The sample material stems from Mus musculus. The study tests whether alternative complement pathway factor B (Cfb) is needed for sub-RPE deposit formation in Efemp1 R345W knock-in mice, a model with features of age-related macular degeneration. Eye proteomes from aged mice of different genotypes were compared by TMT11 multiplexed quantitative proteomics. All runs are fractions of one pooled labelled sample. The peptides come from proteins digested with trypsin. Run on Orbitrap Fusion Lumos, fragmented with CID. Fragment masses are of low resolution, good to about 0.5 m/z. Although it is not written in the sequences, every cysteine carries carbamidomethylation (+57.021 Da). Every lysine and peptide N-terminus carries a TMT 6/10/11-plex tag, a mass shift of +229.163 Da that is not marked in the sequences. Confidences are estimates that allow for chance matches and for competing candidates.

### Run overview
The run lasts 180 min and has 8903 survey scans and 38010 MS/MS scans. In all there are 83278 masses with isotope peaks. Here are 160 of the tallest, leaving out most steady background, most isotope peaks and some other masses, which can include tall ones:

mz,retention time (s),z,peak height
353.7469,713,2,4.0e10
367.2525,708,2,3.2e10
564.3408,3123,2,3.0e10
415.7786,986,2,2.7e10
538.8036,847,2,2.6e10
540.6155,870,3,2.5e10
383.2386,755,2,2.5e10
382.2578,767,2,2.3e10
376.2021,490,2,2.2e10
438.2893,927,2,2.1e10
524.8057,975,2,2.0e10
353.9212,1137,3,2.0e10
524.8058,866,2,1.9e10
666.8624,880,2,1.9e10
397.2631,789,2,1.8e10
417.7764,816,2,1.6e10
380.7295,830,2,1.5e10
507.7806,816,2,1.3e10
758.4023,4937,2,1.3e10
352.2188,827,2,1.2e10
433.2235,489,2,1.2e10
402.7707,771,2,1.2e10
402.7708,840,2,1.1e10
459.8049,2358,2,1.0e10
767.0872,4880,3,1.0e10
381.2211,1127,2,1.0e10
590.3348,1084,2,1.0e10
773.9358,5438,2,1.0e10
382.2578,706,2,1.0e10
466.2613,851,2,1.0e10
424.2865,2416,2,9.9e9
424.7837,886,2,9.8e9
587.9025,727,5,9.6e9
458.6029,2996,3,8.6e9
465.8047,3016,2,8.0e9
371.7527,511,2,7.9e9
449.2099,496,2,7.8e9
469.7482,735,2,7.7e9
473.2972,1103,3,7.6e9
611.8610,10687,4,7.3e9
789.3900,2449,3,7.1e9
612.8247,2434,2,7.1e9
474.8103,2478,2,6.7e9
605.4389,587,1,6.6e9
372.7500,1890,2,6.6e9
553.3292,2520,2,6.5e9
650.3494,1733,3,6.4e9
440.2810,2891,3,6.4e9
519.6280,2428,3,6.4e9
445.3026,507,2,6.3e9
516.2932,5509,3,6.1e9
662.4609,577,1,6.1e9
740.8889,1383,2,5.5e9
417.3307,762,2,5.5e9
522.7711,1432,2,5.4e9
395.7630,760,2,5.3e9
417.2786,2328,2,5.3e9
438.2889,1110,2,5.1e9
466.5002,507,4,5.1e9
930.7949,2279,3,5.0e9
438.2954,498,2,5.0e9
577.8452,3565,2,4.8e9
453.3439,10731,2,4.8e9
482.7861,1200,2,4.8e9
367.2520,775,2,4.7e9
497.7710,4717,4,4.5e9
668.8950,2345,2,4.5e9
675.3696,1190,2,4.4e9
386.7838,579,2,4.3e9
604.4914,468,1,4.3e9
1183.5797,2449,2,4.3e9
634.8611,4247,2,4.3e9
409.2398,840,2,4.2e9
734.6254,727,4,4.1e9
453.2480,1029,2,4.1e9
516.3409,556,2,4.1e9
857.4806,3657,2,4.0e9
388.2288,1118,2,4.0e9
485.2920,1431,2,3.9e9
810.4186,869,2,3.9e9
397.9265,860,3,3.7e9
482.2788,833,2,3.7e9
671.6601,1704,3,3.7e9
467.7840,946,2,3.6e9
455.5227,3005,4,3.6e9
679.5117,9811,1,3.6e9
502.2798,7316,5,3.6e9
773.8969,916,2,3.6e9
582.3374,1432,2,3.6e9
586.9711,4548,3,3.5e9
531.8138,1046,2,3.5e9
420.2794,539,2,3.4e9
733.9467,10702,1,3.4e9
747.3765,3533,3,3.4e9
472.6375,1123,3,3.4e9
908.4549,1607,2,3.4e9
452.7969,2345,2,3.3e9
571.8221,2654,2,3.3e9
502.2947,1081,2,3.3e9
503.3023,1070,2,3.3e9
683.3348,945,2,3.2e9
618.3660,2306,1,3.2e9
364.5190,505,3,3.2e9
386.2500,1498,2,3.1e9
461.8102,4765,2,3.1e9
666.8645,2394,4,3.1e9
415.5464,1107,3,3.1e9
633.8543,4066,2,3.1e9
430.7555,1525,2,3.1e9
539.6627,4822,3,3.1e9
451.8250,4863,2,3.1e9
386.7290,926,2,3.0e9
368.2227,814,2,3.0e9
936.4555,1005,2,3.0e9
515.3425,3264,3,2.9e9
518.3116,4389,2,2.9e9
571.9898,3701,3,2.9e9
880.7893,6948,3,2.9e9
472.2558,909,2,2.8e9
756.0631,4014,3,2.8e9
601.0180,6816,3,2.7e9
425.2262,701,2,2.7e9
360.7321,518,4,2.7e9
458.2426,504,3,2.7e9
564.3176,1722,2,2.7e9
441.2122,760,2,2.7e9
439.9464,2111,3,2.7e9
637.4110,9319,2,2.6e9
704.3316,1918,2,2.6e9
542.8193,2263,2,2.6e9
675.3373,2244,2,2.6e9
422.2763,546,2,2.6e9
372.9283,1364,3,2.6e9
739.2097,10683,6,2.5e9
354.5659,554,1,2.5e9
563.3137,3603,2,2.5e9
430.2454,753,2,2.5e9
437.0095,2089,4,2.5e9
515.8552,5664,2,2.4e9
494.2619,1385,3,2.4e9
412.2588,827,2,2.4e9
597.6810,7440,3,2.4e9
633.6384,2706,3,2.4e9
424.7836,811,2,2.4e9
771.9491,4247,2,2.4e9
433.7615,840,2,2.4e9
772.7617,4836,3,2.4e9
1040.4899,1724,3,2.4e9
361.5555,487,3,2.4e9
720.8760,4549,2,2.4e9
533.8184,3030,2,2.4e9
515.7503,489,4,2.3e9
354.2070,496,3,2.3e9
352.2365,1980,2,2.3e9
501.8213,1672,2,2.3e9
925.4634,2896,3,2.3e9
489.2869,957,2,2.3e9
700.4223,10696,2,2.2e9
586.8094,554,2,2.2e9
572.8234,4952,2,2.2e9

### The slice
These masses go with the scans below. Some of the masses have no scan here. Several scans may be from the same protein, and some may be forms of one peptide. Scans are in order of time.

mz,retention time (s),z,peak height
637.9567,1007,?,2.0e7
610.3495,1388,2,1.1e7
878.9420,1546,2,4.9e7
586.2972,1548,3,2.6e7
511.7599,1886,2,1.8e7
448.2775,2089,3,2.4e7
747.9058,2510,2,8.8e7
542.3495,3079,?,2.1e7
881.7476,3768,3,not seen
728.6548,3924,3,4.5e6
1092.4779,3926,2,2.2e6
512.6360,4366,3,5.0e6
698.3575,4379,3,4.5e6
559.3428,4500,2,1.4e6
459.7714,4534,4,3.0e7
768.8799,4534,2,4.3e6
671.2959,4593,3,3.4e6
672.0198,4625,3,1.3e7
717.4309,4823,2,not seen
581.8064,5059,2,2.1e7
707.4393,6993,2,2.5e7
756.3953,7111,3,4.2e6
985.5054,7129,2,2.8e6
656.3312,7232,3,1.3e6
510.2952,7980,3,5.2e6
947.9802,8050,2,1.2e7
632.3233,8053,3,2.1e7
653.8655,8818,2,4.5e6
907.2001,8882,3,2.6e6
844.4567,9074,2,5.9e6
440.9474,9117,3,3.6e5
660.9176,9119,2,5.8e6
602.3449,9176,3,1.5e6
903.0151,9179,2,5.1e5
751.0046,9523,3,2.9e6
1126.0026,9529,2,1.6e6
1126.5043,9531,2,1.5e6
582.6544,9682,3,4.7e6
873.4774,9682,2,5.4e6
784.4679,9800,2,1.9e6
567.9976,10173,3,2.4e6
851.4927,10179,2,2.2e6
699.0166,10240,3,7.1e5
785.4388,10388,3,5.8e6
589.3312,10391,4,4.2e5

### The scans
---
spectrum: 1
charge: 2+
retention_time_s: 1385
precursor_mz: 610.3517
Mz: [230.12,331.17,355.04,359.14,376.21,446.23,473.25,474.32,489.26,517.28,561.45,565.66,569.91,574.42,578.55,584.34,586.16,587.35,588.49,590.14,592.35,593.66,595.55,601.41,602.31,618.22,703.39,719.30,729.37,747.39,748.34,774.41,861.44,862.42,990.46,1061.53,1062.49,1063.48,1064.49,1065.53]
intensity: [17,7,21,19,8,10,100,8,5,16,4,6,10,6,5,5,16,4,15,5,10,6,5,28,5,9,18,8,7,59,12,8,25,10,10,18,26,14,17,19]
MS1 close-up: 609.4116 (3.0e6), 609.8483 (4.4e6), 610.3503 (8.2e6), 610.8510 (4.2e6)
Interpretation: ESATEPK
ID confidence: 0.99
Competing matches: none close
Source protein: Replication factor C subunit 1 (Rfc1, P35601)
Assigned peaks: a1 (331.17) | b1 (359.14) | y1 (376.21) | b2 (446.23) | y2 (473.25) | y2 isotope (474.32) | a3 (489.26) | b3 (517.28) | y3-H2O (584.34) | p-H2O++ (601.41) | y3 (602.31) | b4 (618.22) | y4 (703.39) | a5 (719.30) | b5-H2O (729.37) | b5 (747.39) | b5 isotope (748.34) | y5 (774.41) | y6 (861.44) | y6 isotope (862.42)

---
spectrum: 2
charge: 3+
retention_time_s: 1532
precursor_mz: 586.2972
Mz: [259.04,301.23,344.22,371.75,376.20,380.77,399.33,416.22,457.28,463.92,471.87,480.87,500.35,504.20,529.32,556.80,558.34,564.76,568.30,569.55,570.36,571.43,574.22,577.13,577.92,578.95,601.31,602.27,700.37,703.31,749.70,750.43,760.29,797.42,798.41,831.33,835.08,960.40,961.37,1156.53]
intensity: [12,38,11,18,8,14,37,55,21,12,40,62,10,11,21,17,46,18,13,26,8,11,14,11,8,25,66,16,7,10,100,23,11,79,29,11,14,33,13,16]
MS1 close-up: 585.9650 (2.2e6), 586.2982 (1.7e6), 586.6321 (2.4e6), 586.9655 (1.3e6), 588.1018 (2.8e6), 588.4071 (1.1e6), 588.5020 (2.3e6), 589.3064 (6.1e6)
Interpretation: GGGGTGSGAEPVPGASNR
ID confidence: 0.99
Competing matches: none close
Source protein: Protein unc-119 homolog A (Unc119, Q9Z2R6)
Assigned peaks: a1 (259.04) | y6++ (301.23) | b2 (344.22) | y3 (376.20) | b8++ (380.77) | y8++ (399.33) | b9++ (416.22) | y9++ (463.92) | b10-H2O++ (471.87) | b10++ (480.87) | y5 (504.20) | b11++ (529.32) | y12++ (571.43) | b12++ (578.95) | y6 (601.31) | y6 isotope (602.27) | y7 (700.37) | b7 (703.31) | b8 (760.29) | y8 (797.42) | y8 isotope (798.41) | b9 (831.33) | b10 (960.40) | b10 isotope (961.37) | b12 (1156.53)

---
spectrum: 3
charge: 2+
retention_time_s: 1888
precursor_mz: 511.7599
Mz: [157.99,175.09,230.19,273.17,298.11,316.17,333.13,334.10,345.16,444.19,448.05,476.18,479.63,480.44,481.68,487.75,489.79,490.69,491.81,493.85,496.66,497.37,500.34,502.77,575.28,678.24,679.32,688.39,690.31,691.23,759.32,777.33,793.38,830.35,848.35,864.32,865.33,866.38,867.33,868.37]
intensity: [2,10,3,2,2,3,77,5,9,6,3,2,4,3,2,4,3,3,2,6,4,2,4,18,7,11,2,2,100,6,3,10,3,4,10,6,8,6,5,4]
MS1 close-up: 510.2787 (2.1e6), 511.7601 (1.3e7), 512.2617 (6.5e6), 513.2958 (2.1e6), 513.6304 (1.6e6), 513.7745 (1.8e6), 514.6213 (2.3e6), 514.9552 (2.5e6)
Interpretation: DVMDSAR
ID confidence: 0.99
Competing matches: none close
Source protein: Proteasome adapter and scaffold protein ECM29 (Ecpas, Q6PDI5)
Assigned peaks: y1-NH3 (157.99) | y1 (175.09) | y3-NH3 (316.17) | y3 (333.13) | b1 (345.16) | b2 (444.19) | p-H2O++ (502.77) | b3 (575.28) | y6 (678.24) | y6 isotope (679.32) | b4 (690.31) | b4 isotope (691.23) | b5-H2O (759.32) | b5 (777.33) | b6-H2O (830.35) | b6 (848.35)

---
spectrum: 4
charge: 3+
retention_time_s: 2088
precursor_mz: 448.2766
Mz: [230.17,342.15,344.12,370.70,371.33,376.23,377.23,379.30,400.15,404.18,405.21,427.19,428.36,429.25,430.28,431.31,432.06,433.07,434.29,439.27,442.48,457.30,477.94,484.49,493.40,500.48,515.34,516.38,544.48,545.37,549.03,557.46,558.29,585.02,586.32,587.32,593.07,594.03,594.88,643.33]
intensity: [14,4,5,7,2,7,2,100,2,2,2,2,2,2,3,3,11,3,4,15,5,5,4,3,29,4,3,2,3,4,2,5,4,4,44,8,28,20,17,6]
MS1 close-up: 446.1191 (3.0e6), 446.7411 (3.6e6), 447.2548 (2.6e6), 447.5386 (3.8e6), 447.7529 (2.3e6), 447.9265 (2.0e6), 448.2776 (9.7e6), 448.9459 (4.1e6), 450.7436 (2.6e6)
Interpretation: NLEGPARK
ID confidence: 0.85
Competing matches: none close
Source protein: Solute carrier family 2, facilitated glucose transporter member 4 (Slc2a4, P14142)
Assigned peaks: b1 (344.12) | y1 (376.23) | y1 isotope (377.23) | y5++ (379.30) | b2-H2O (439.27) | b2 (457.30) | y7++ (500.48) | y2-NH3 (515.34) | b3 (586.32) | b3 isotope (587.32) | b4 (643.33)

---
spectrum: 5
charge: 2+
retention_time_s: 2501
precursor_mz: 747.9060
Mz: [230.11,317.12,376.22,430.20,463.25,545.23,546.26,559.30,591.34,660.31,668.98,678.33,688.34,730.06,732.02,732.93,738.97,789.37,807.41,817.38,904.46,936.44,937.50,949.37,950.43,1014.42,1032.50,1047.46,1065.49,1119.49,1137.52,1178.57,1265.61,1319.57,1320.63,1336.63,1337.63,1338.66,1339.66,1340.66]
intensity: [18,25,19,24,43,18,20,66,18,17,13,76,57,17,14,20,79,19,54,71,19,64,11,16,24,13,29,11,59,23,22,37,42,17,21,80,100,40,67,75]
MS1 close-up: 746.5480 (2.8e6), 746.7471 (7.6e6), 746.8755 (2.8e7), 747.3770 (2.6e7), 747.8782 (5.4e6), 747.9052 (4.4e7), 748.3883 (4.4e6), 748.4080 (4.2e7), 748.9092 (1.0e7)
Interpretation: SLEEESQSK
ID confidence: 0.99
Competing matches: none close
Source protein: Periplakin (Ppl, Q9R269)
Assigned peaks: b1 (317.12) | y1 (376.22) | b2 (430.20) | y2 (463.25) | b3 (559.30) | y3 (591.34) | y4-H2O or a4 (660.31) | y4 (678.33) | b4 (688.34) | p-H2O++ (738.97) | y5-H2O or a5 (789.37) | y5 (807.41) | b5 (817.38) | b6 (904.46) | y6 (936.44) | y6 isotope (937.50) | b7-H2O (1014.42) | b7 (1032.50) | y7-H2O (1047.46) | y7 (1065.49) | b8 (1119.49) | y8 (1178.57)

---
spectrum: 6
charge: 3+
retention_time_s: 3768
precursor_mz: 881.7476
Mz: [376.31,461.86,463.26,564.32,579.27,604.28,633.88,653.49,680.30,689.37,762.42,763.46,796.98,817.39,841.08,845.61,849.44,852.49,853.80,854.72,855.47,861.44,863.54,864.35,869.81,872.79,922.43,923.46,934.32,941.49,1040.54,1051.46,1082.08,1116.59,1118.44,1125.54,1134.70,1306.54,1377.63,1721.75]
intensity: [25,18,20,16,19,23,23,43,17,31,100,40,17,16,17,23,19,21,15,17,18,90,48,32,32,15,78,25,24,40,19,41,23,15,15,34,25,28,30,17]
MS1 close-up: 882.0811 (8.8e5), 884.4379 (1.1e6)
Interpretation: ASSESGEGPSGMASQECPTTSK
ID confidence: 0.99
Competing matches: none close
Source protein: Death domain-associated protein 6 (Daxx, O35613)
Assigned peaks: y1 (376.31) | y6++ (461.86) | y2 (463.26) | y3 (564.32) | b11-H2O++ (579.27) | b4 (604.28) | y9++ (633.88) | b12++ (653.49) | b13-H2O++ (680.30) | b13++ (689.37) | y5 (762.42) | b15++ (796.98) | a7 (849.44) | b16-H2O++ (852.49) | y14++ (855.47) | b16++ (861.44) | y6 (922.43) | y6 isotope (923.46) | b8 (934.32) | b17++ (941.49) | b19++ (1040.54) | y7 (1051.46) | b20-H2O++ (1082.08) | b10 (1118.44) | b21-H2O++ (1125.54) | b21++ (1134.70) | b12 (1306.54) | b13 (1377.63) | b16 (1721.75)

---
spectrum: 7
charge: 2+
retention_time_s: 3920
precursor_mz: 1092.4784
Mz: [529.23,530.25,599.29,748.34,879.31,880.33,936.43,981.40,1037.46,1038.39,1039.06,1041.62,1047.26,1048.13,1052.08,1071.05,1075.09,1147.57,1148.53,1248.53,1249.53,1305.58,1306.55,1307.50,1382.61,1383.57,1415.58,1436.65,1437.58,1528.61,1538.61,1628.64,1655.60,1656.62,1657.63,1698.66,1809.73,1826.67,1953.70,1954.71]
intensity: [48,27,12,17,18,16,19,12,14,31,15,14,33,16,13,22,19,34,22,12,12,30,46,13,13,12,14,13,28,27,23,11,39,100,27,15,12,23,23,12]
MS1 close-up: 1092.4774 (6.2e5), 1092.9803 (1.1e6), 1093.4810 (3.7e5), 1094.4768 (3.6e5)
Interpretation: EQCTMGTGCCLQPAEGR
ID confidence: 0.90
Competing matches: none close
Source protein: Tenascin (Tnc, Q80YX1)
Assigned peaks: y5 (529.23) | b4 (748.34) | b5 (879.31) | b6 (936.43) | b7 (1037.46) | y10 (1147.57) | y10 isotope (1148.53) | y11 (1248.53) | y12 (1305.58) | y13 (1436.65) | b12 (1655.60)

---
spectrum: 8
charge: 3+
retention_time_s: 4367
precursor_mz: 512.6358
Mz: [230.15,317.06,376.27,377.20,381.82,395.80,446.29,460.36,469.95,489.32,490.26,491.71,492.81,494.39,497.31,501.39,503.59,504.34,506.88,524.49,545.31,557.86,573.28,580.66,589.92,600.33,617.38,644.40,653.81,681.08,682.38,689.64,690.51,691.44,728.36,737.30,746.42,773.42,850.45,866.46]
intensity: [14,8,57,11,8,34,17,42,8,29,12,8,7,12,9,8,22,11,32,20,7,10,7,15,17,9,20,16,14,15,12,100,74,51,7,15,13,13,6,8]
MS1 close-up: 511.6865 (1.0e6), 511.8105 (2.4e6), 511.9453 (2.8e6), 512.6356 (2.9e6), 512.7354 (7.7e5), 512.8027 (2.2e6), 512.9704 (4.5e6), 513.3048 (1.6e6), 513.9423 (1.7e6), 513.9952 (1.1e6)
Interpretation: FRGAEEQLK
ID confidence: 0.99
Competing matches: none close
Source protein: Periplakin (Ppl, Q9R269)
Assigned peaks: y1 (376.27) | b5++ (395.80) | b6++ (460.36) | y2 (489.32) | y2 isotope (490.26) | p-H2O+++ (506.88) | b7++ (524.49) | b3-NH3 (573.28) | b8++ or y8++ (580.66) | y3-NH3 (600.33) | y3 (617.38) | y4-H2O (728.36) | y4 (746.42) | b5-NH3 (773.42)

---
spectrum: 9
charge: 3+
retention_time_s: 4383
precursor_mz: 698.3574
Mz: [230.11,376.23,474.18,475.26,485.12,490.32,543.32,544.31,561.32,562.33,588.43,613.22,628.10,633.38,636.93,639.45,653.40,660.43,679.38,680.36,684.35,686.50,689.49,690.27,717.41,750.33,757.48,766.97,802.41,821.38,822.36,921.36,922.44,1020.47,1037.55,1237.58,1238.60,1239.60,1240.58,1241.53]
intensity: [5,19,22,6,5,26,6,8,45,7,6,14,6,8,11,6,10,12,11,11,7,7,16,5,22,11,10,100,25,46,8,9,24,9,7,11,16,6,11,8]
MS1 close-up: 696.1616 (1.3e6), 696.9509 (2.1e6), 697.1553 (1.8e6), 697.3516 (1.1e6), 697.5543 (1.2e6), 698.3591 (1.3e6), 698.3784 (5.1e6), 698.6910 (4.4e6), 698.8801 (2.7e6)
Interpretation: SQSSMAPEEEQVANK
ID confidence: 0.99
Competing matches: none close
Source protein: SWI/SNF-related matrix-associated actin-dependent regulator of chromatin subfamily E member 1 (Smarce1, O54941)
Assigned peaks: y1 (376.23) | y2 (490.32) | y3-H2O (543.32) | y3-NH3 (544.31) | y3 (561.32) | y3 isotope (562.33) | y8++ (588.43) | y9++ (636.93) | b10++ (653.40) | y4 (660.43) | b11++ (717.41) | b5 (750.33) | b12++ (766.97) | b13++ (802.41) | b6 (821.38) | b6 isotope (822.36)

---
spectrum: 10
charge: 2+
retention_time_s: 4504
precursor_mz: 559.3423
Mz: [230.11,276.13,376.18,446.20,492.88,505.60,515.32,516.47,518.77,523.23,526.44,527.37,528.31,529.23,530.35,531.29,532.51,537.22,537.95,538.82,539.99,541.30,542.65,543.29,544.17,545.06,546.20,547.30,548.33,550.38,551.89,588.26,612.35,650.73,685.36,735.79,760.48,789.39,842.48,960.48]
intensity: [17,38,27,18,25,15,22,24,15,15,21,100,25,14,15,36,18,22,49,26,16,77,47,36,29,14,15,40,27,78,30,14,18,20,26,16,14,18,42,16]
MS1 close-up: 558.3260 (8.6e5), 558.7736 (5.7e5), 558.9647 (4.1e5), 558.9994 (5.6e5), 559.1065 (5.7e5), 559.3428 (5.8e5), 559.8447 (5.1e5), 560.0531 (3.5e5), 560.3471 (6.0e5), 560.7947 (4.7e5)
Interpretation: VVAITETR
ID confidence: 0.60
Competing matches: none close
Source protein: Msx2-interacting protein (Spen, Q62504), if the peptide is right
Assigned peaks: y2 (276.13) | p-H2O++ (550.38) | b4 (612.35) | y7 (789.39) | b6 (842.48)

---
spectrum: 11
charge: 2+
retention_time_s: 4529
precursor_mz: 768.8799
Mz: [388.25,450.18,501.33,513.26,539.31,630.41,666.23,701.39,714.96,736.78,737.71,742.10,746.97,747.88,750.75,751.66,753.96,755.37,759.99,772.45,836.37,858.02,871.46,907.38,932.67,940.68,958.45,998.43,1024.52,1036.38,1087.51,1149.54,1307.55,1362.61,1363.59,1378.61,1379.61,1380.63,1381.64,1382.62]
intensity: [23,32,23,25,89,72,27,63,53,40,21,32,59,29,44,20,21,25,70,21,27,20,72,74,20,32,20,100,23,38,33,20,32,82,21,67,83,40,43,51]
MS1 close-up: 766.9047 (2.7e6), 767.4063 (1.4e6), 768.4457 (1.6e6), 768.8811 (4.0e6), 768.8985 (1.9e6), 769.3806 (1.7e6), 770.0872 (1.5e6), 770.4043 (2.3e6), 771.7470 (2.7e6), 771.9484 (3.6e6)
Interpretation: GTIEAAVSECDR
ID confidence: 0.99
Competing matches: none close
Source protein: Laminin subunit alpha-3 (Lama3, Q61789)
Assigned peaks: b2 (388.25) | y3 (450.18) | b3 (501.33) | b4 (630.41) | y5 (666.23) | b5 (701.39) | b6-NH3 (755.37) | p-H2O++ (759.99) | b6 (772.45) | y7 (836.37) | b7 (871.46) | y8 (907.38) | b8 (958.45) | y9 (1036.38) | b9 (1087.51) | y10 (1149.54) | b11 (1362.61) | b11 isotope (1363.59)

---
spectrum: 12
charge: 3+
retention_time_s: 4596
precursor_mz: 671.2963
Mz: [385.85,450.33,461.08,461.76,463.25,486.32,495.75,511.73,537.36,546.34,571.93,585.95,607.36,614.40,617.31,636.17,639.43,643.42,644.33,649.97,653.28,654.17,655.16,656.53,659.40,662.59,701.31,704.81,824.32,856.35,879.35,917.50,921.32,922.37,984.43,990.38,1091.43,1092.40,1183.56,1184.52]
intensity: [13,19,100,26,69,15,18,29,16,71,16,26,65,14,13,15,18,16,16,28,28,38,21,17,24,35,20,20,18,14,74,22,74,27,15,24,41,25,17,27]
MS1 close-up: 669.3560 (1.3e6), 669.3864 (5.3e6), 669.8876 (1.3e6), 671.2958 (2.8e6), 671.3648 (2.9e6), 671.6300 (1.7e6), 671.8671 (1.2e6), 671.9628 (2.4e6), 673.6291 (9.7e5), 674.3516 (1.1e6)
Interpretation: DINECETPGICM[Oxidation]N[Deamidated]GR
ID confidence: 0.80
Competing matches: none close
Source protein: Fibrillin-1 (Fbn1, Q61554), if the peptide is right
Assigned peaks: y8++ (461.08) | y9++ (511.73) | b7-H2O++ (537.36) | b7++ (546.34) | b8-H2O++ (585.95) | b9-H2O++ (614.40) | y5-H2O (636.17) | y5 (654.17) | y5 isotope (655.16) | y11++ (656.53) | b4 (701.31) | y7 (824.32) | y8 (921.32) | y8 isotope (922.37) | b6 (990.38) | b7 (1091.43) | b7 isotope (1092.40)

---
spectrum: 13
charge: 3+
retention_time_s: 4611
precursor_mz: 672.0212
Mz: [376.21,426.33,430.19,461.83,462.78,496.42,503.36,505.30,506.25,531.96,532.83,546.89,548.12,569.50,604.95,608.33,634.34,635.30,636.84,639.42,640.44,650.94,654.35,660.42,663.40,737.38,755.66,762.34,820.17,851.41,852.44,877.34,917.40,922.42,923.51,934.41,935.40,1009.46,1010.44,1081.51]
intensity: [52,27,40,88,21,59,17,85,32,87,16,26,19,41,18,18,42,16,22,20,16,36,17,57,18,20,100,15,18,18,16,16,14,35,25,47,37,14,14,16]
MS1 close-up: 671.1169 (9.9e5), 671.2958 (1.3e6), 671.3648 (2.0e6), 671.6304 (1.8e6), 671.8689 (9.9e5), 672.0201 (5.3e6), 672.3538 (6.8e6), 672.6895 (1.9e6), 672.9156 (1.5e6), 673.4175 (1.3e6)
Interpretation: AEPPLNASAGDQEEK
ID confidence: 0.99
Competing matches: none close
Source protein: Hypoxia up-regulated protein 1 (Hyou1, Q9JKR6)
Assigned peaks: y1 (376.21) | b6++ (426.33) | b2 (430.19) | b7++ (461.83) | b8-H2O++ (496.42) | y7++ (503.36) | y2 (505.30) | y2 isotope (506.25) | b9-H2O++ (531.96) | y8++ (546.89) | b10++ (569.50) | y3 (634.34) | y3 isotope (635.30) | y10++ (639.42) | b5 (737.38) | b13++ (755.66) | y4 (762.34) | b14++ (820.17) | b6 (851.41) | y5 (877.34) | y6-NH3 (917.40) | b7 (922.42) | b7 isotope (923.51) | y6 (934.41) | b8 (1009.46)

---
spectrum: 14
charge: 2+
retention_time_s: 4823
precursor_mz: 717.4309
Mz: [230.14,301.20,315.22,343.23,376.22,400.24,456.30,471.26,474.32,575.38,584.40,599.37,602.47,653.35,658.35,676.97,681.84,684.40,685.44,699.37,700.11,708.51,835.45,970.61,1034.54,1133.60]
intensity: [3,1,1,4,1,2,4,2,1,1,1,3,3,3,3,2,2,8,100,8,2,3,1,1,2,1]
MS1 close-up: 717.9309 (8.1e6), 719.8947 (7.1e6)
Interpretation: AVAQLM[Oxidation]AQK
ID confidence: 0.90
Competing matches: none close
Source protein: 3-oxoacyl-[acyl-carrier-protein] reductase (Cbr4, Q91VT4)
Assigned peaks: b1 (301.20) | y1 (376.22) | b2 (400.24) | b3 (471.26) | y3 (575.38) | b4 (599.37) | a5 (684.40) | p-H2O++ (708.51)

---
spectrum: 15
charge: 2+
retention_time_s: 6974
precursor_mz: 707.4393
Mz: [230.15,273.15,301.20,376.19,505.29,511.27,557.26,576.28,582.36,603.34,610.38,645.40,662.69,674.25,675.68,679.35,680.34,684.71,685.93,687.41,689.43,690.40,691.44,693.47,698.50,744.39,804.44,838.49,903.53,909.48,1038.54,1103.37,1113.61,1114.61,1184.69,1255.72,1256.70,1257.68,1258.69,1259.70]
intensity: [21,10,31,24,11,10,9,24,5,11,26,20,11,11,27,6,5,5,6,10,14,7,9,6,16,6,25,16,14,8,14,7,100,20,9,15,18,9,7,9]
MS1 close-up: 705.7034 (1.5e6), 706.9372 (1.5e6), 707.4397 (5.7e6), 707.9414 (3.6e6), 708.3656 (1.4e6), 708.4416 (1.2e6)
Interpretation: APLVVEAEK
ID confidence: 0.99
Competing matches: none close
Source protein: Laminin subunit alpha-3 (Lama3, Q61789)
Assigned peaks: a1 (273.15) | b1 (301.20) | y1 (376.19) | y2 (505.29) | b3 (511.27) | y8++ (557.26) | y3 (576.28) | a4 (582.36) | b4 (610.38) | y4-H2O (687.41) | b5-H2O (691.44) | p-H2O++ (698.50) | y5 (804.44) | b6 (838.49) | y6 (903.53) | b7 (909.48) | b8 (1038.54) | y8 (1113.61) | y8 isotope (1114.61)

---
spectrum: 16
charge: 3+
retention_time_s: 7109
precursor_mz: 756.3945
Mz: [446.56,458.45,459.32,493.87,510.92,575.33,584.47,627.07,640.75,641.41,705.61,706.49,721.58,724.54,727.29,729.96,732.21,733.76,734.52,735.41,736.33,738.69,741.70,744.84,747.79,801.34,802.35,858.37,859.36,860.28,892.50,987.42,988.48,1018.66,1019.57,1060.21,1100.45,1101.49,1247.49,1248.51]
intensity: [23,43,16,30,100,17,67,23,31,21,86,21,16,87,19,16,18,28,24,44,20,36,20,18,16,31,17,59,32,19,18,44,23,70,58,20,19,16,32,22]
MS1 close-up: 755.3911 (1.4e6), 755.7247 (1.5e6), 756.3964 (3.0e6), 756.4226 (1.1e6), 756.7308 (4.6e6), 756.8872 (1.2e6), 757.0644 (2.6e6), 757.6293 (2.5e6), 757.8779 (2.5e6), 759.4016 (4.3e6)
Interpretation: GILNQHQFLEGPEGTGNAR
ID confidence: 0.90
Competing matches: none close
Source protein: Integrin alpha-2 (Itga2, Q62469)
Assigned peaks: b7++ (510.92) | y6 (575.33) | b8++ (584.47) | b9++ (640.75) | b10++ (705.61) | b11++ (733.76) | y14-H2O++ (747.79) | y8 (801.34) | y8 isotope (802.35) | y9 (858.37) | y9 isotope (859.36) | b6 (892.50) | y10 (987.42) | y10 isotope (988.48) | y11 (1100.45) | y11 isotope (1101.49) | y12 (1247.49) | y12 isotope (1248.51)

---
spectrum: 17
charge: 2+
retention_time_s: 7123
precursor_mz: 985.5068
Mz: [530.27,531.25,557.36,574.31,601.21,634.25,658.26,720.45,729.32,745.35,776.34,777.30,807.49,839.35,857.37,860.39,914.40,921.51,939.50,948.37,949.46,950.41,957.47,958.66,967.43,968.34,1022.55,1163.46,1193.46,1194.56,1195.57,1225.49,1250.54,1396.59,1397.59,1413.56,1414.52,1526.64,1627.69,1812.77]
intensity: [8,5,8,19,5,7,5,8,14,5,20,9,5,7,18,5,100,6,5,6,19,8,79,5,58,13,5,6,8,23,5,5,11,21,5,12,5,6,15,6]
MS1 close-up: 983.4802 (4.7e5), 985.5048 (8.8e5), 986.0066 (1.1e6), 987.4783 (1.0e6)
Interpretation: ITLYSSQGDSDALQSR
ID confidence: 0.99
Competing matches: none close
Source protein: Laminin subunit alpha-3 (Lama3, Q61789)
Assigned peaks: b3 (557.36) | y5 (574.31) | b4 (720.45) | y7 (776.34) | y7 isotope (777.30) | b5 (807.49) | y9 (948.37) | b7 (1022.55) | y11 (1163.46) | b9 (1194.56) | b9 isotope (1195.57) | y12 (1250.54) | b11 (1396.59) | b11 isotope (1397.59) | y13 (1413.56) | y13 isotope (1414.52) | y14 (1526.64) | y15 (1627.69)

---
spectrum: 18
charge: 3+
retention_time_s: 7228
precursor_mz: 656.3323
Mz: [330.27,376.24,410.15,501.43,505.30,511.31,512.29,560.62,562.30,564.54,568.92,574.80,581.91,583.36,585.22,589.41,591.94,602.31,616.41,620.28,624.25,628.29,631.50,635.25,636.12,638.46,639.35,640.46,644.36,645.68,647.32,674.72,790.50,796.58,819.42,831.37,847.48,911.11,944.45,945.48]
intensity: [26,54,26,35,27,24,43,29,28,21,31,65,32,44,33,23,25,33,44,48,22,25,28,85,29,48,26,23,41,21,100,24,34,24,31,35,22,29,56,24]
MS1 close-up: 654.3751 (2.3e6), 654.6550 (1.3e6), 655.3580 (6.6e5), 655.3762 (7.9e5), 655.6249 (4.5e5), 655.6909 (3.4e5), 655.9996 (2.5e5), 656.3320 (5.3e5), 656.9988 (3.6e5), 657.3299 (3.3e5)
Interpretation: GMDQGLLGM[Oxidation]CPGEK
ID confidence: 0.99
Competing matches: none close
Source protein: Peptidyl-prolyl cis-trans isomerase FKBP10 (Fkbp10, Q61576)
Assigned peaks: y4++ (330.27) | y1 (376.24) | y5++ (410.15) | b8++ (501.43) | y2 (505.30) | y7++ (512.29) | y3 (562.30) | y8++ (568.92) | b9++ (574.80) | b13++ (796.58) | y5 (819.42) | b6 (831.37) | b7 (944.45) | b7 isotope (945.48)

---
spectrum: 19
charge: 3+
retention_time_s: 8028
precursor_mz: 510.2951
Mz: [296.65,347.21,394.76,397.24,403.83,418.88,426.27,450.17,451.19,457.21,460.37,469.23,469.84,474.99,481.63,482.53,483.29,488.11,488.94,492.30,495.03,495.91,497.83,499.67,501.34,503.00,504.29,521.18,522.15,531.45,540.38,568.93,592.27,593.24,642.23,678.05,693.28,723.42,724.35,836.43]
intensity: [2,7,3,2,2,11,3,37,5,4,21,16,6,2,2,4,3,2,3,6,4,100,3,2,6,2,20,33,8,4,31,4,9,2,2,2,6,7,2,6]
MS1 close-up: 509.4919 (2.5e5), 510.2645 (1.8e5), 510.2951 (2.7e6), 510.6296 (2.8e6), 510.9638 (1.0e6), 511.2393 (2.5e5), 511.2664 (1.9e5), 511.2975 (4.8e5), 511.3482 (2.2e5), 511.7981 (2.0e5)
Interpretation: PVSPLLTAAGM[Oxidation]AR
ID confidence: 0.90
Competing matches: none close
Assigned peaks: y6++ (296.65) | y7++ (347.21) | y8++ (403.83) | b6++ (418.88) | b2 (426.27) | y4 (450.17) | y9++ or b7-H2O++ (460.37) | b7++ (469.23) | b8-H2O++ (495.91) | y5 (521.18) | y5 isotope (522.15) | b9++ (540.38) | b10++ (568.93) | y6 (592.27) | y6 isotope (593.24) | y7 (693.28) | b5 (723.42) | b5 isotope (724.35) | b6 (836.43)

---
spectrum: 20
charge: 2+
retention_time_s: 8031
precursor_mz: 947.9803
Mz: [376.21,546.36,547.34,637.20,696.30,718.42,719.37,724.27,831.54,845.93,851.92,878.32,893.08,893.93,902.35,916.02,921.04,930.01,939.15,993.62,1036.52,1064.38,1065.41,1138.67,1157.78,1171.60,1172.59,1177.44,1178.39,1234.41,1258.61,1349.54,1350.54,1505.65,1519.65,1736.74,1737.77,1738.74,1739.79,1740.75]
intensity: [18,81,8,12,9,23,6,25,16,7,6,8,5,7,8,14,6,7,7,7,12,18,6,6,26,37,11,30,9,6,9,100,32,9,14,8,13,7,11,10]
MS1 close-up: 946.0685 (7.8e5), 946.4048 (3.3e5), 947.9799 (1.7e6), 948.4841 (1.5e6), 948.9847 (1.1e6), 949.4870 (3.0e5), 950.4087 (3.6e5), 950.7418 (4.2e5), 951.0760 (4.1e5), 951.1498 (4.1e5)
Interpretation: CSCSPGWIGDGIK
ID confidence: 0.99
Competing matches: none close
Source protein: Fibrillin-1 (Fbn1, Q61554)
Assigned peaks: y1 (376.21) | y3 (546.36) | y3 isotope (547.34) | b3 (637.20) | a4 (696.30) | y5 (718.42) | y5 isotope (719.37) | b4 (724.27) | y6 (831.54) | b6 (878.32) | p-H2O++ (939.15) | b7 (1064.38) | b7 isotope (1065.41) | y9 (1171.60) | y9 isotope (1172.59) | b8 (1177.44) | b8 isotope (1178.39) | b9 (1234.41) | y10 (1258.61) | b10 (1349.54) | b10 isotope (1350.54) | y12 (1505.65) | b12 (1519.65)

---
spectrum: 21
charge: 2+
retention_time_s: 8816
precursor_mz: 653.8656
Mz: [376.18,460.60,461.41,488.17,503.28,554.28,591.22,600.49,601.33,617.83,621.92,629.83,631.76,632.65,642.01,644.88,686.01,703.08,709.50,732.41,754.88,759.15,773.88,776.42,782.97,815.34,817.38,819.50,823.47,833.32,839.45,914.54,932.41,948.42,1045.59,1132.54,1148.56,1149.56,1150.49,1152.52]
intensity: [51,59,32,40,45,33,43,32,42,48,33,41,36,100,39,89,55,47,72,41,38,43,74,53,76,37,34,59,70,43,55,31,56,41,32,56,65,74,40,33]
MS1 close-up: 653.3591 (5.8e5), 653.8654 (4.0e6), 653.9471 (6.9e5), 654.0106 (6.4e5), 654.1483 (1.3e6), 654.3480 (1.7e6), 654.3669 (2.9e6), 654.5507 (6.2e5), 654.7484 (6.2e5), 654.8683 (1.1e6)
Interpretation: EELMTVLSR
ID confidence: 0.99
Competing matches: none close
Source protein: Laminin subunit alpha-3 (Lama3, Q61789)
Assigned peaks: b2 (488.17) | b3 (601.33) | p-H2O++ (644.88) | b4 (732.41) | y7 (819.50) | b5 (833.32) | b6 (932.41) | y8 (948.42) | b7 (1045.59) | b8 (1132.54)

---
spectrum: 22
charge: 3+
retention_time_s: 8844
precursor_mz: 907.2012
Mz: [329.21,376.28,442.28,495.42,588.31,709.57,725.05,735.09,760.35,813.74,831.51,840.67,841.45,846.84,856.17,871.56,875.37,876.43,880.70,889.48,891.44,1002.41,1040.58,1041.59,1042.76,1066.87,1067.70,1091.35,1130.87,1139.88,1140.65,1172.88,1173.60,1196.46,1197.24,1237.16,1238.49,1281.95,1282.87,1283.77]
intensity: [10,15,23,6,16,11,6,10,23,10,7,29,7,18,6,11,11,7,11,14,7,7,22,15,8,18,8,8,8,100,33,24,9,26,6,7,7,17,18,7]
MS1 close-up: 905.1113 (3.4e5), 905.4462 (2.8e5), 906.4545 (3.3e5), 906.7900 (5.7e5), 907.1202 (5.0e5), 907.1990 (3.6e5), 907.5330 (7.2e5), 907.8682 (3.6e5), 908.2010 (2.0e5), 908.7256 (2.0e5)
Interpretation: VIPPAGQTEEAKPILEPDK
ID confidence: 0.99
Competing matches: none close
Source protein: Hypoxia up-regulated protein 1 (Hyou1, Q9JKR6)
Assigned peaks: b1 (329.21) | y1 (376.28) | b2 (442.28) | y3 (588.31) | y9++ (735.09) | y17+++ (760.35) | b12-H2O++ (831.51) | b12++ (840.67) | b13++ (889.48) | b15++ (1002.41) | y7 (1040.58) | y7 isotope (1041.59) | b16++ (1066.87) | y16++ (1091.35) | y17++ (1139.88) | b18++ (1172.88) | y18++ (1196.46)

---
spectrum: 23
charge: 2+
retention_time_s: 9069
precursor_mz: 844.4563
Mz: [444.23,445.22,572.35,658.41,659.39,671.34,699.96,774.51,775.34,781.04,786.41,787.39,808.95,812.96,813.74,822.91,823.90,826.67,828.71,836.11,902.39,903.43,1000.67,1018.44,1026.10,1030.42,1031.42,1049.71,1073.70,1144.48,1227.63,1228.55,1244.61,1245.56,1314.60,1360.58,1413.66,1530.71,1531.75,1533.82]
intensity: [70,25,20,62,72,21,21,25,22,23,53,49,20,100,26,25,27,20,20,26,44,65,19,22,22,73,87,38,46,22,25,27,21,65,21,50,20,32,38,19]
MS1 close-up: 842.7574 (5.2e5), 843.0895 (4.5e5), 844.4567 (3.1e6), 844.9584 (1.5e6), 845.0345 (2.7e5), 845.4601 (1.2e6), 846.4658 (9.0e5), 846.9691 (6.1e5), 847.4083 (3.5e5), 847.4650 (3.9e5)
Interpretation: VDQVDEDIVAVTR
ID confidence: 0.70
Competing matches: none close
Source protein: Glycogen debranching enzyme (Agl, F8VPN4), if the peptide is right
Assigned peaks: b2 (444.23) | b2 isotope (445.22) | b3 (572.35) | y6 (658.41) | b4 (671.34) | b5 (786.41) | y8 (902.39) | b7 (1030.42) | y11-NH3 (1227.63) | y11 (1244.61)

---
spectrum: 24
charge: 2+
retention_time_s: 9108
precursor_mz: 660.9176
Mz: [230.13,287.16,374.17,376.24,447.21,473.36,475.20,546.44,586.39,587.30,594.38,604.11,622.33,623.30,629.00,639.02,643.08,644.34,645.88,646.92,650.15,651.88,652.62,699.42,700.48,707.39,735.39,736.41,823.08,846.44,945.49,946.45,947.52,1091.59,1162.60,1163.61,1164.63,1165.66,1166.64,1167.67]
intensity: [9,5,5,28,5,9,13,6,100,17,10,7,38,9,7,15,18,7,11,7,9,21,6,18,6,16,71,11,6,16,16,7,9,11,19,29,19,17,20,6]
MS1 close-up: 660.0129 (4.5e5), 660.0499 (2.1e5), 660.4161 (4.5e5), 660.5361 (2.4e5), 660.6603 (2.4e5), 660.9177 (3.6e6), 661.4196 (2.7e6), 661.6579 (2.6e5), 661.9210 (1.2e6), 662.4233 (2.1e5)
Interpretation: GSTFLPLK
ID confidence: 0.99
Competing matches: none close
Source protein: Platelet-derived growth factor receptor beta (Pdgfrb, P05622)
Assigned peaks: b1 (287.16) | b2 (374.17) | y1 (376.24) | a3 (447.21) | b3 (475.20) | y3 (586.39) | y3 isotope (587.30) | b4 (622.33) | b4 isotope (623.30) | p-H2O++ (651.88) | y4 (699.42) | y4 isotope (700.48) | a5 (707.39) | b5 (735.39) | b5 isotope (736.41) | y5 (846.44) | b7 (945.49) | b7 isotope (946.45) | y6 (947.52)

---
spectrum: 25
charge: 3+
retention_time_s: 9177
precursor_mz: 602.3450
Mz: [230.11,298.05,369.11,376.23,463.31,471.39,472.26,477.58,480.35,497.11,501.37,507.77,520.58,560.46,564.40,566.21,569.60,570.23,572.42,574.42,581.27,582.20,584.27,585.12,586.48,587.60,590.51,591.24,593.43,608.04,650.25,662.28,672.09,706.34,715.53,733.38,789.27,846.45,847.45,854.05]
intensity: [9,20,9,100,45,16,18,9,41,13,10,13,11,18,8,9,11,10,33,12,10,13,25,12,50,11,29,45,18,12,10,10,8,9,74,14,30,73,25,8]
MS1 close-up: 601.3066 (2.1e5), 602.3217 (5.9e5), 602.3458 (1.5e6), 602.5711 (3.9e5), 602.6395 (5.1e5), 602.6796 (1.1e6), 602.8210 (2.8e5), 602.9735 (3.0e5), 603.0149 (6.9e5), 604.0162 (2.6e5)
Interpretation: GVAFELPAEAQSK
ID confidence: 0.99
Competing matches: none close
Source protein: Pyruvate dehydrogenase E1 component subunit beta, mitochondrial (Pdhb, Q9D051)
Assigned peaks: y1 (376.23) | y2 (463.31) | b7++ (472.26) | y7++ (480.35) | b8++ (507.77) | b9++ (572.42) | y3 (591.24) | b10++ (608.04) | y4 (662.28) | b11++ (672.09) | b12-H2O++ (706.34) | b12++ (715.53) | b5 (733.38) | b6 (846.45) | b6 isotope (847.45)

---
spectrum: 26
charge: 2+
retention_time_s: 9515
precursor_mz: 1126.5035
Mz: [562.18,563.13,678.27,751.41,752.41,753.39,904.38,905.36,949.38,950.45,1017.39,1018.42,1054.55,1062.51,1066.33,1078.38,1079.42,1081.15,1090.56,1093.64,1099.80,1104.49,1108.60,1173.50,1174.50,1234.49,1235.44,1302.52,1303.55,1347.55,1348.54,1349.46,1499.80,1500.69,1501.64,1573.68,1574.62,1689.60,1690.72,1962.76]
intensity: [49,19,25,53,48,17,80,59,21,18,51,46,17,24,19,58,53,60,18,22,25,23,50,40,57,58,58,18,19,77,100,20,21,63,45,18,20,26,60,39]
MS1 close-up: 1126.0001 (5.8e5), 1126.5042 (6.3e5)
Interpretation: GCDCNLEGVLPEICDDR as its M+1 isotope
ID confidence: 0.90
Competing matches: none close
Source protein: Laminin subunit alpha-3 (Lama3, Q61789)
Assigned peaks: b3 (562.18) | b3 isotope (563.13) | y5 (678.27) | y7 (904.38) | y7 isotope (905.36) | b6 (949.38) | y8 (1017.39) | b7 (1078.38) | y10 (1173.50) | b9 (1234.49) | y11 (1302.52) | b10 (1347.55) | b12 (1573.68) | b12 isotope (1574.62) | y14 (1689.60)

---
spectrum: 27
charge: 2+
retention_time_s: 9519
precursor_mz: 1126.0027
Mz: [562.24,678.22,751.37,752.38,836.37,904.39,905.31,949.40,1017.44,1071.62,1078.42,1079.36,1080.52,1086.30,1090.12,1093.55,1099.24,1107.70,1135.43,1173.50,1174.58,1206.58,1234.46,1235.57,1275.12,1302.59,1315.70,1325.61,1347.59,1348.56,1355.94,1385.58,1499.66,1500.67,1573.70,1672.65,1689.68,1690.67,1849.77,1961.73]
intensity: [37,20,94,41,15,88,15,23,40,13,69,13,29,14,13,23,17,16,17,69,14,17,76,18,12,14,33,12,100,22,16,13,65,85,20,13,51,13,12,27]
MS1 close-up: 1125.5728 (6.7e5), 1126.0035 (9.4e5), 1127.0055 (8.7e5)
Interpretation: GCDCNLEGVLPEICDDR
ID confidence: 0.99
Competing matches: none close
Source protein: Laminin subunit alpha-3 (Lama3, Q61789)
Assigned peaks: b3 (562.24) | y5 (678.22) | b5 (836.37) | y7 (904.39) | y7 isotope (905.31) | b6 (949.40) | y8 (1017.44) | b7 (1078.42) | b7 isotope (1079.36) | b8 (1135.43) | y10 (1173.50) | y10 isotope (1174.58) | b9 (1234.46) | b9 isotope (1235.57) | y11 (1302.59) | b10 (1347.59) | b10 isotope (1348.56) | b12 (1573.70) | y14-NH3 (1672.65) | y14 (1689.68) | y14 isotope (1690.67) | b15 (1961.73)

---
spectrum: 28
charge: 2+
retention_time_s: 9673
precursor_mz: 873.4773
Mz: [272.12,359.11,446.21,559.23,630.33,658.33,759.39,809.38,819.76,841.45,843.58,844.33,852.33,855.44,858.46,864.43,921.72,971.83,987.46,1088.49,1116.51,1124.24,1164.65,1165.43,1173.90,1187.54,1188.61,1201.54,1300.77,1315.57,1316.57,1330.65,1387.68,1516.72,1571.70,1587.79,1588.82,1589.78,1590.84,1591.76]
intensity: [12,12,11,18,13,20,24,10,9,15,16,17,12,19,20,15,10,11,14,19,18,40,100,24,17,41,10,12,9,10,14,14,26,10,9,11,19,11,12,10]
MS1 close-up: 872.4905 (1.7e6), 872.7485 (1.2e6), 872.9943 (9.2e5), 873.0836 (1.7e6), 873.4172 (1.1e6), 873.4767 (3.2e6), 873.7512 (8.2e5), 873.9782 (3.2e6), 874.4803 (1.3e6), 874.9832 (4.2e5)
Interpretation: ESIAEVTELEQIR
ID confidence: 0.99
Competing matches: none close
Source protein: IQ motif and SEC7 domain-containing protein 3 (Iqsec3, Q3TES0)
Assigned peaks: b1 (359.11) | b2 (446.21) | b3 (559.23) | b4 (630.33) | y5 (658.33) | b5 (759.39) | b6 (858.46) | p-H2O++ (864.43) | y8 (987.46) | b8 (1088.49) | y9 (1116.51) | y10 (1187.54) | y10 isotope (1188.61) | b9 (1201.54) | y11 (1300.77) | b10 (1330.65) | y12 (1387.68) | b12 (1571.70)

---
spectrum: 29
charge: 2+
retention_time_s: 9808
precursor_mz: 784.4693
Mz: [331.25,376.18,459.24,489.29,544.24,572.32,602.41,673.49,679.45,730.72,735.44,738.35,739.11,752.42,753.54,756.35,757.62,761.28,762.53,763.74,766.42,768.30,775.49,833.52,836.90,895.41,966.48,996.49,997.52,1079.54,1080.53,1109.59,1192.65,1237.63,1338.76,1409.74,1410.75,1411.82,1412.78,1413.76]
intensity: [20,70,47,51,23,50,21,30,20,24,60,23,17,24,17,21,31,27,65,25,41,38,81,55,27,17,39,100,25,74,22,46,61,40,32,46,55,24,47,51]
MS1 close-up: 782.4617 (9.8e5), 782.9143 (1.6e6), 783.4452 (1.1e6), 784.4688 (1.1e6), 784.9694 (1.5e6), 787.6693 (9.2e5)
Interpretation: TQIYCALLK
ID confidence: 0.99
Competing matches: none close
Source protein: Aldehyde oxidase 3 (Aox3, G3X982)
Assigned peaks: b1 (331.25) | y1 (376.18) | b2 (459.24) | y2 (489.29) | a3 (544.24) | b3 (572.32) | y3 (602.41) | y4 (673.49) | b4 (735.44) | p-H2O++ (775.49) | y5 (833.52) | b5 (895.41) | b6 (966.48) | y6 (996.49) | y6 isotope (997.52) | b7 (1079.54) | b7 isotope (1080.53) | y7 (1109.59) | b8 (1192.65) | y8 (1237.63)

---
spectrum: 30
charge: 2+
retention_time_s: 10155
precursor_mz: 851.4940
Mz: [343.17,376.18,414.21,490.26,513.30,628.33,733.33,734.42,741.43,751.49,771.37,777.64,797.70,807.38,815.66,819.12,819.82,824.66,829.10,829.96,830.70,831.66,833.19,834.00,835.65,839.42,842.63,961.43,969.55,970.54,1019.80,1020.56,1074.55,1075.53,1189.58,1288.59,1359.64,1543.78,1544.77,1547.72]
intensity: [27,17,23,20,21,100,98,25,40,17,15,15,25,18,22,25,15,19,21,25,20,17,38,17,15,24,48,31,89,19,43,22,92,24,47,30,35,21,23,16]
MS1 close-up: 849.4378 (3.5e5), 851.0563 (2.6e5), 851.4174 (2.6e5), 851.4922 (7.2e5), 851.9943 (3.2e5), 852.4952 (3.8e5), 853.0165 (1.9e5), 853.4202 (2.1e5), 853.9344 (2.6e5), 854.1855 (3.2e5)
Interpretation: LAVDILDNENK
ID confidence: 0.99
Competing matches: none close
Source protein: Interferon-induced, double-stranded RNA-activated protein kinase (Eif2ak2, Q03963)
Assigned peaks: b1 (343.17) | y1 (376.18) | b2 (414.21) | y2 (490.26) | b3 (513.30) | b4 (628.33) | y4 (733.33) | y4 isotope (734.42) | b5 (741.43) | p-H2O++ (842.63) | y6 (961.43) | b7 (969.55) | b7 isotope (970.54) | y7 (1074.55) | y7 isotope (1075.53) | y8 (1189.58) | y9 (1288.59) | y10 (1359.64)

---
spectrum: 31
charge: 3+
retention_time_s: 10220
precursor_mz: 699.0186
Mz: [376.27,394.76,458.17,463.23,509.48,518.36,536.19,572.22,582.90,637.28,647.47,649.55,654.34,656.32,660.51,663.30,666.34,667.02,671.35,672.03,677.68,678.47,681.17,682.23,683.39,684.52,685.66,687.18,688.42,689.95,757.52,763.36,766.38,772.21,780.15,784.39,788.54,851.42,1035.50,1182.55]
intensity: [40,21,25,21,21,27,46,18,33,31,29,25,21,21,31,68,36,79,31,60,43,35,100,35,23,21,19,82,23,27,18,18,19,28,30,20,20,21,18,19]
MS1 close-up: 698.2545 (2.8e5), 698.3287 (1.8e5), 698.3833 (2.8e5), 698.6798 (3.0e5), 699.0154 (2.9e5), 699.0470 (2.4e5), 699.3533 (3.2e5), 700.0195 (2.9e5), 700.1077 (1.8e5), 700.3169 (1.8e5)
Interpretation: PFFAAGNTFEM[Oxidation]TCK
ID confidence: 0.99
Competing matches: none close
Source protein: Prostaglandin F2 receptor negative regulator (Ptgfrn, Q9WV91)
Assigned peaks: y1 (376.27) | b8-H2O++ (509.48) | b8++ or y2-H2O (518.36) | y2 (536.19) | y7-H2O++ (572.22) | b9-H2O++ (582.90) | y3 (637.28) | b10-H2O++ (647.47) | b10++ (656.32) | y9++ (667.02) | b5 (763.36) | y4-H2O (766.38) | b12++ (780.15) | y4 (784.39) | b13-H2O++ (851.42) | b8 (1035.50) | b9 (1182.55)

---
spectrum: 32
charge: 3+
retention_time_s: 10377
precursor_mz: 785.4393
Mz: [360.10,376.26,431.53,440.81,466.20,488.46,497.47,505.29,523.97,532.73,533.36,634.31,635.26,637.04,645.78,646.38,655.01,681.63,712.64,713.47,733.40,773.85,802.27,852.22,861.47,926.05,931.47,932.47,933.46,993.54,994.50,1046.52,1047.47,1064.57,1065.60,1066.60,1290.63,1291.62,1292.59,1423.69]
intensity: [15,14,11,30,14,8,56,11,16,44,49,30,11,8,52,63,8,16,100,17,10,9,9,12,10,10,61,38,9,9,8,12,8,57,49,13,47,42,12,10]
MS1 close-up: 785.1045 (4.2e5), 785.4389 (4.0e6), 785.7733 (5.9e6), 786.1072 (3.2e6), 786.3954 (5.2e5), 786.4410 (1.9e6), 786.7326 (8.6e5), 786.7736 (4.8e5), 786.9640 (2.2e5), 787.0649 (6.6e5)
Interpretation: IGLHTELAPFDPTVEEK
ID confidence: 0.99
Competing matches: none close
Source protein: Secretoglobin family 2B member 2 (Scgb2b2, Q6UGQ3)
Assigned peaks: y1 (376.26) | b6++ (440.81) | y6++ (466.20) | b7++ (497.47) | y2 (505.29) | b8-H2O++ or y7++ (523.97) | b8++ (532.73) | y3 (634.31) | y3 isotope (635.26) | y9-H2O++ (637.04) | y9++ (645.78) | b10++ (655.01) | y10++ (681.63) | b11++ (712.64) | y4 (733.40) | y12++ or b13-H2O++ (802.27) | b14++ (861.47) | y6 (931.47) | y6 isotope (932.47) | b7 (993.54) | y7 (1046.52) | y7 isotope (1047.47) | b8 (1064.57) | b8 isotope (1065.60) | y9 (1290.63) | y9 isotope (1291.62) | b11 (1423.69)

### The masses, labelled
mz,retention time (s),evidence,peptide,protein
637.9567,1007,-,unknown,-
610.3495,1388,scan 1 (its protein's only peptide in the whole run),ESATEPK,Rfc1 (rests on one peptide)
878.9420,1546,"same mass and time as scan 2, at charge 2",GGGGTGSGAEPVPGASNR,Unc119
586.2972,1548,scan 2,GGGGTGSGAEPVPGASNR,Unc119
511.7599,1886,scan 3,DVMDSAR,Ecpas
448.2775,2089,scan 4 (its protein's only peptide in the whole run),NLEGPARK,Slc2a4 (rests on one peptide)
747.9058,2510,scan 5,SLEEESQSK,Ppl
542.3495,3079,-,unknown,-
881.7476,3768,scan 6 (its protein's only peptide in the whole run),ASSESGEGPSGMASQECPTTSK,Daxx (rests on one peptide)
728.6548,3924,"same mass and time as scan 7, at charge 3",EQCTMGTGCCLQPAEGR,Tnc
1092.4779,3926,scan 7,EQCTMGTGCCLQPAEGR,Tnc
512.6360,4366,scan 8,FRGAEEQLK,Ppl
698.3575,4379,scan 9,SQSSMAPEEEQVANK,Smarce1
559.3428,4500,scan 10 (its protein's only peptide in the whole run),VVAITETR (uncertain),"Spen, if the peptide is right (rests on one peptide)"
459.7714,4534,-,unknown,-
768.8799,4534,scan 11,GTIEAAVSECDR,Lama3
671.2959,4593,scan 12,DINECETPGICM[Oxidation]N[Deamidated]GR (uncertain),"Fbn1, if the peptide is right"
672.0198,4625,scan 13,AEPPLNASAGDQEEK,Hyou1
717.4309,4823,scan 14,AVAQLM[Oxidation]AQK,Cbr4
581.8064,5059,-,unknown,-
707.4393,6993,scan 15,APLVVEAEK,Lama3
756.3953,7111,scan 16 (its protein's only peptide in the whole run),GILNQHQFLEGPEGTGNAR,Itga2 (rests on one peptide)
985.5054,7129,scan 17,ITLYSSQGDSDALQSR,Lama3
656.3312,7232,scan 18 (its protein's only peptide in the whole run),GMDQGLLGM[Oxidation]CPGEK,Fkbp10 (rests on one peptide)
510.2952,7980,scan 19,PVSPLLTAAGM[Oxidation]AR,-
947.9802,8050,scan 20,CSCSPGWIGDGIK,Fbn1
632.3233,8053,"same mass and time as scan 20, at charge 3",CSCSPGWIGDGIK,Fbn1
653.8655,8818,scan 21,EELMTVLSR,Lama3
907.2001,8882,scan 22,VIPPAGQTEEAKPILEPDK,Hyou1
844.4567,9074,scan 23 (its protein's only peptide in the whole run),VDQVDEDIVAVTR (uncertain),"Agl, if the peptide is right (rests on one peptide)"
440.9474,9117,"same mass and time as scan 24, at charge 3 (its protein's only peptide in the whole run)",GSTFLPLK,Pdgfrb (rests on one peptide)
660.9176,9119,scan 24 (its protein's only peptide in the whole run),GSTFLPLK,Pdgfrb (rests on one peptide)
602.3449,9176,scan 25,GVAFELPAEAQSK,Pdhb
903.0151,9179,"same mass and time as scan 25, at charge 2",GVAFELPAEAQSK,Pdhb
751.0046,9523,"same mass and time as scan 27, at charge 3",GCDCNLEGVLPEICDDR,Lama3
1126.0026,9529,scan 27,GCDCNLEGVLPEICDDR,Lama3
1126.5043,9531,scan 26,GCDCNLEGVLPEICDDR as its M+1 isotope,Lama3
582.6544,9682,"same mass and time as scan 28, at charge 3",ESIAEVTELEQIR,Iqsec3
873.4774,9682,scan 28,ESIAEVTELEQIR,Iqsec3
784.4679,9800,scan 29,TQIYCALLK,Aox3
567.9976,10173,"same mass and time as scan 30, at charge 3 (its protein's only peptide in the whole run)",LAVDILDNENK,Eif2ak2 (rests on one peptide)
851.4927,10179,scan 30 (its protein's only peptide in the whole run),LAVDILDNENK,Eif2ak2 (rests on one peptide)
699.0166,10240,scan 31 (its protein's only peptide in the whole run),PFFAAGNTFEM[Oxidation]TCK,Ptgfrn (rests on one peptide)
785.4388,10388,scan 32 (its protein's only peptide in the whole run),IGLHTELAPFDPTVEEK,Scgb2b2 (rests on one peptide)
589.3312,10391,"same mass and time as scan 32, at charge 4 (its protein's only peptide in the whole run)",IGLHTELAPFDPTVEEK,Scgb2b2 (rests on one peptide)

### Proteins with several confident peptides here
- Scans 5 and 8: 2 peptides of Periplakin (Ppl, Q9R269). These scans cover residues 1200-1208 and 1521-1529 of its 1755 residues.
- Scans 11, 15, 17, 21, 26 and 27: 5 peptides of Laminin subunit alpha-3 (Lama3, Q61789). These scans cover residues 487-503, 800-815, 1359-1370, 1601-1609 and 2133-2141 of its 3330 residues.
- Scans 13 and 22: 2 peptides of Hypoxia up-regulated protein 1 (Hyou1, Q9JKR6). These scans cover residues 926-959 of its 999 residues.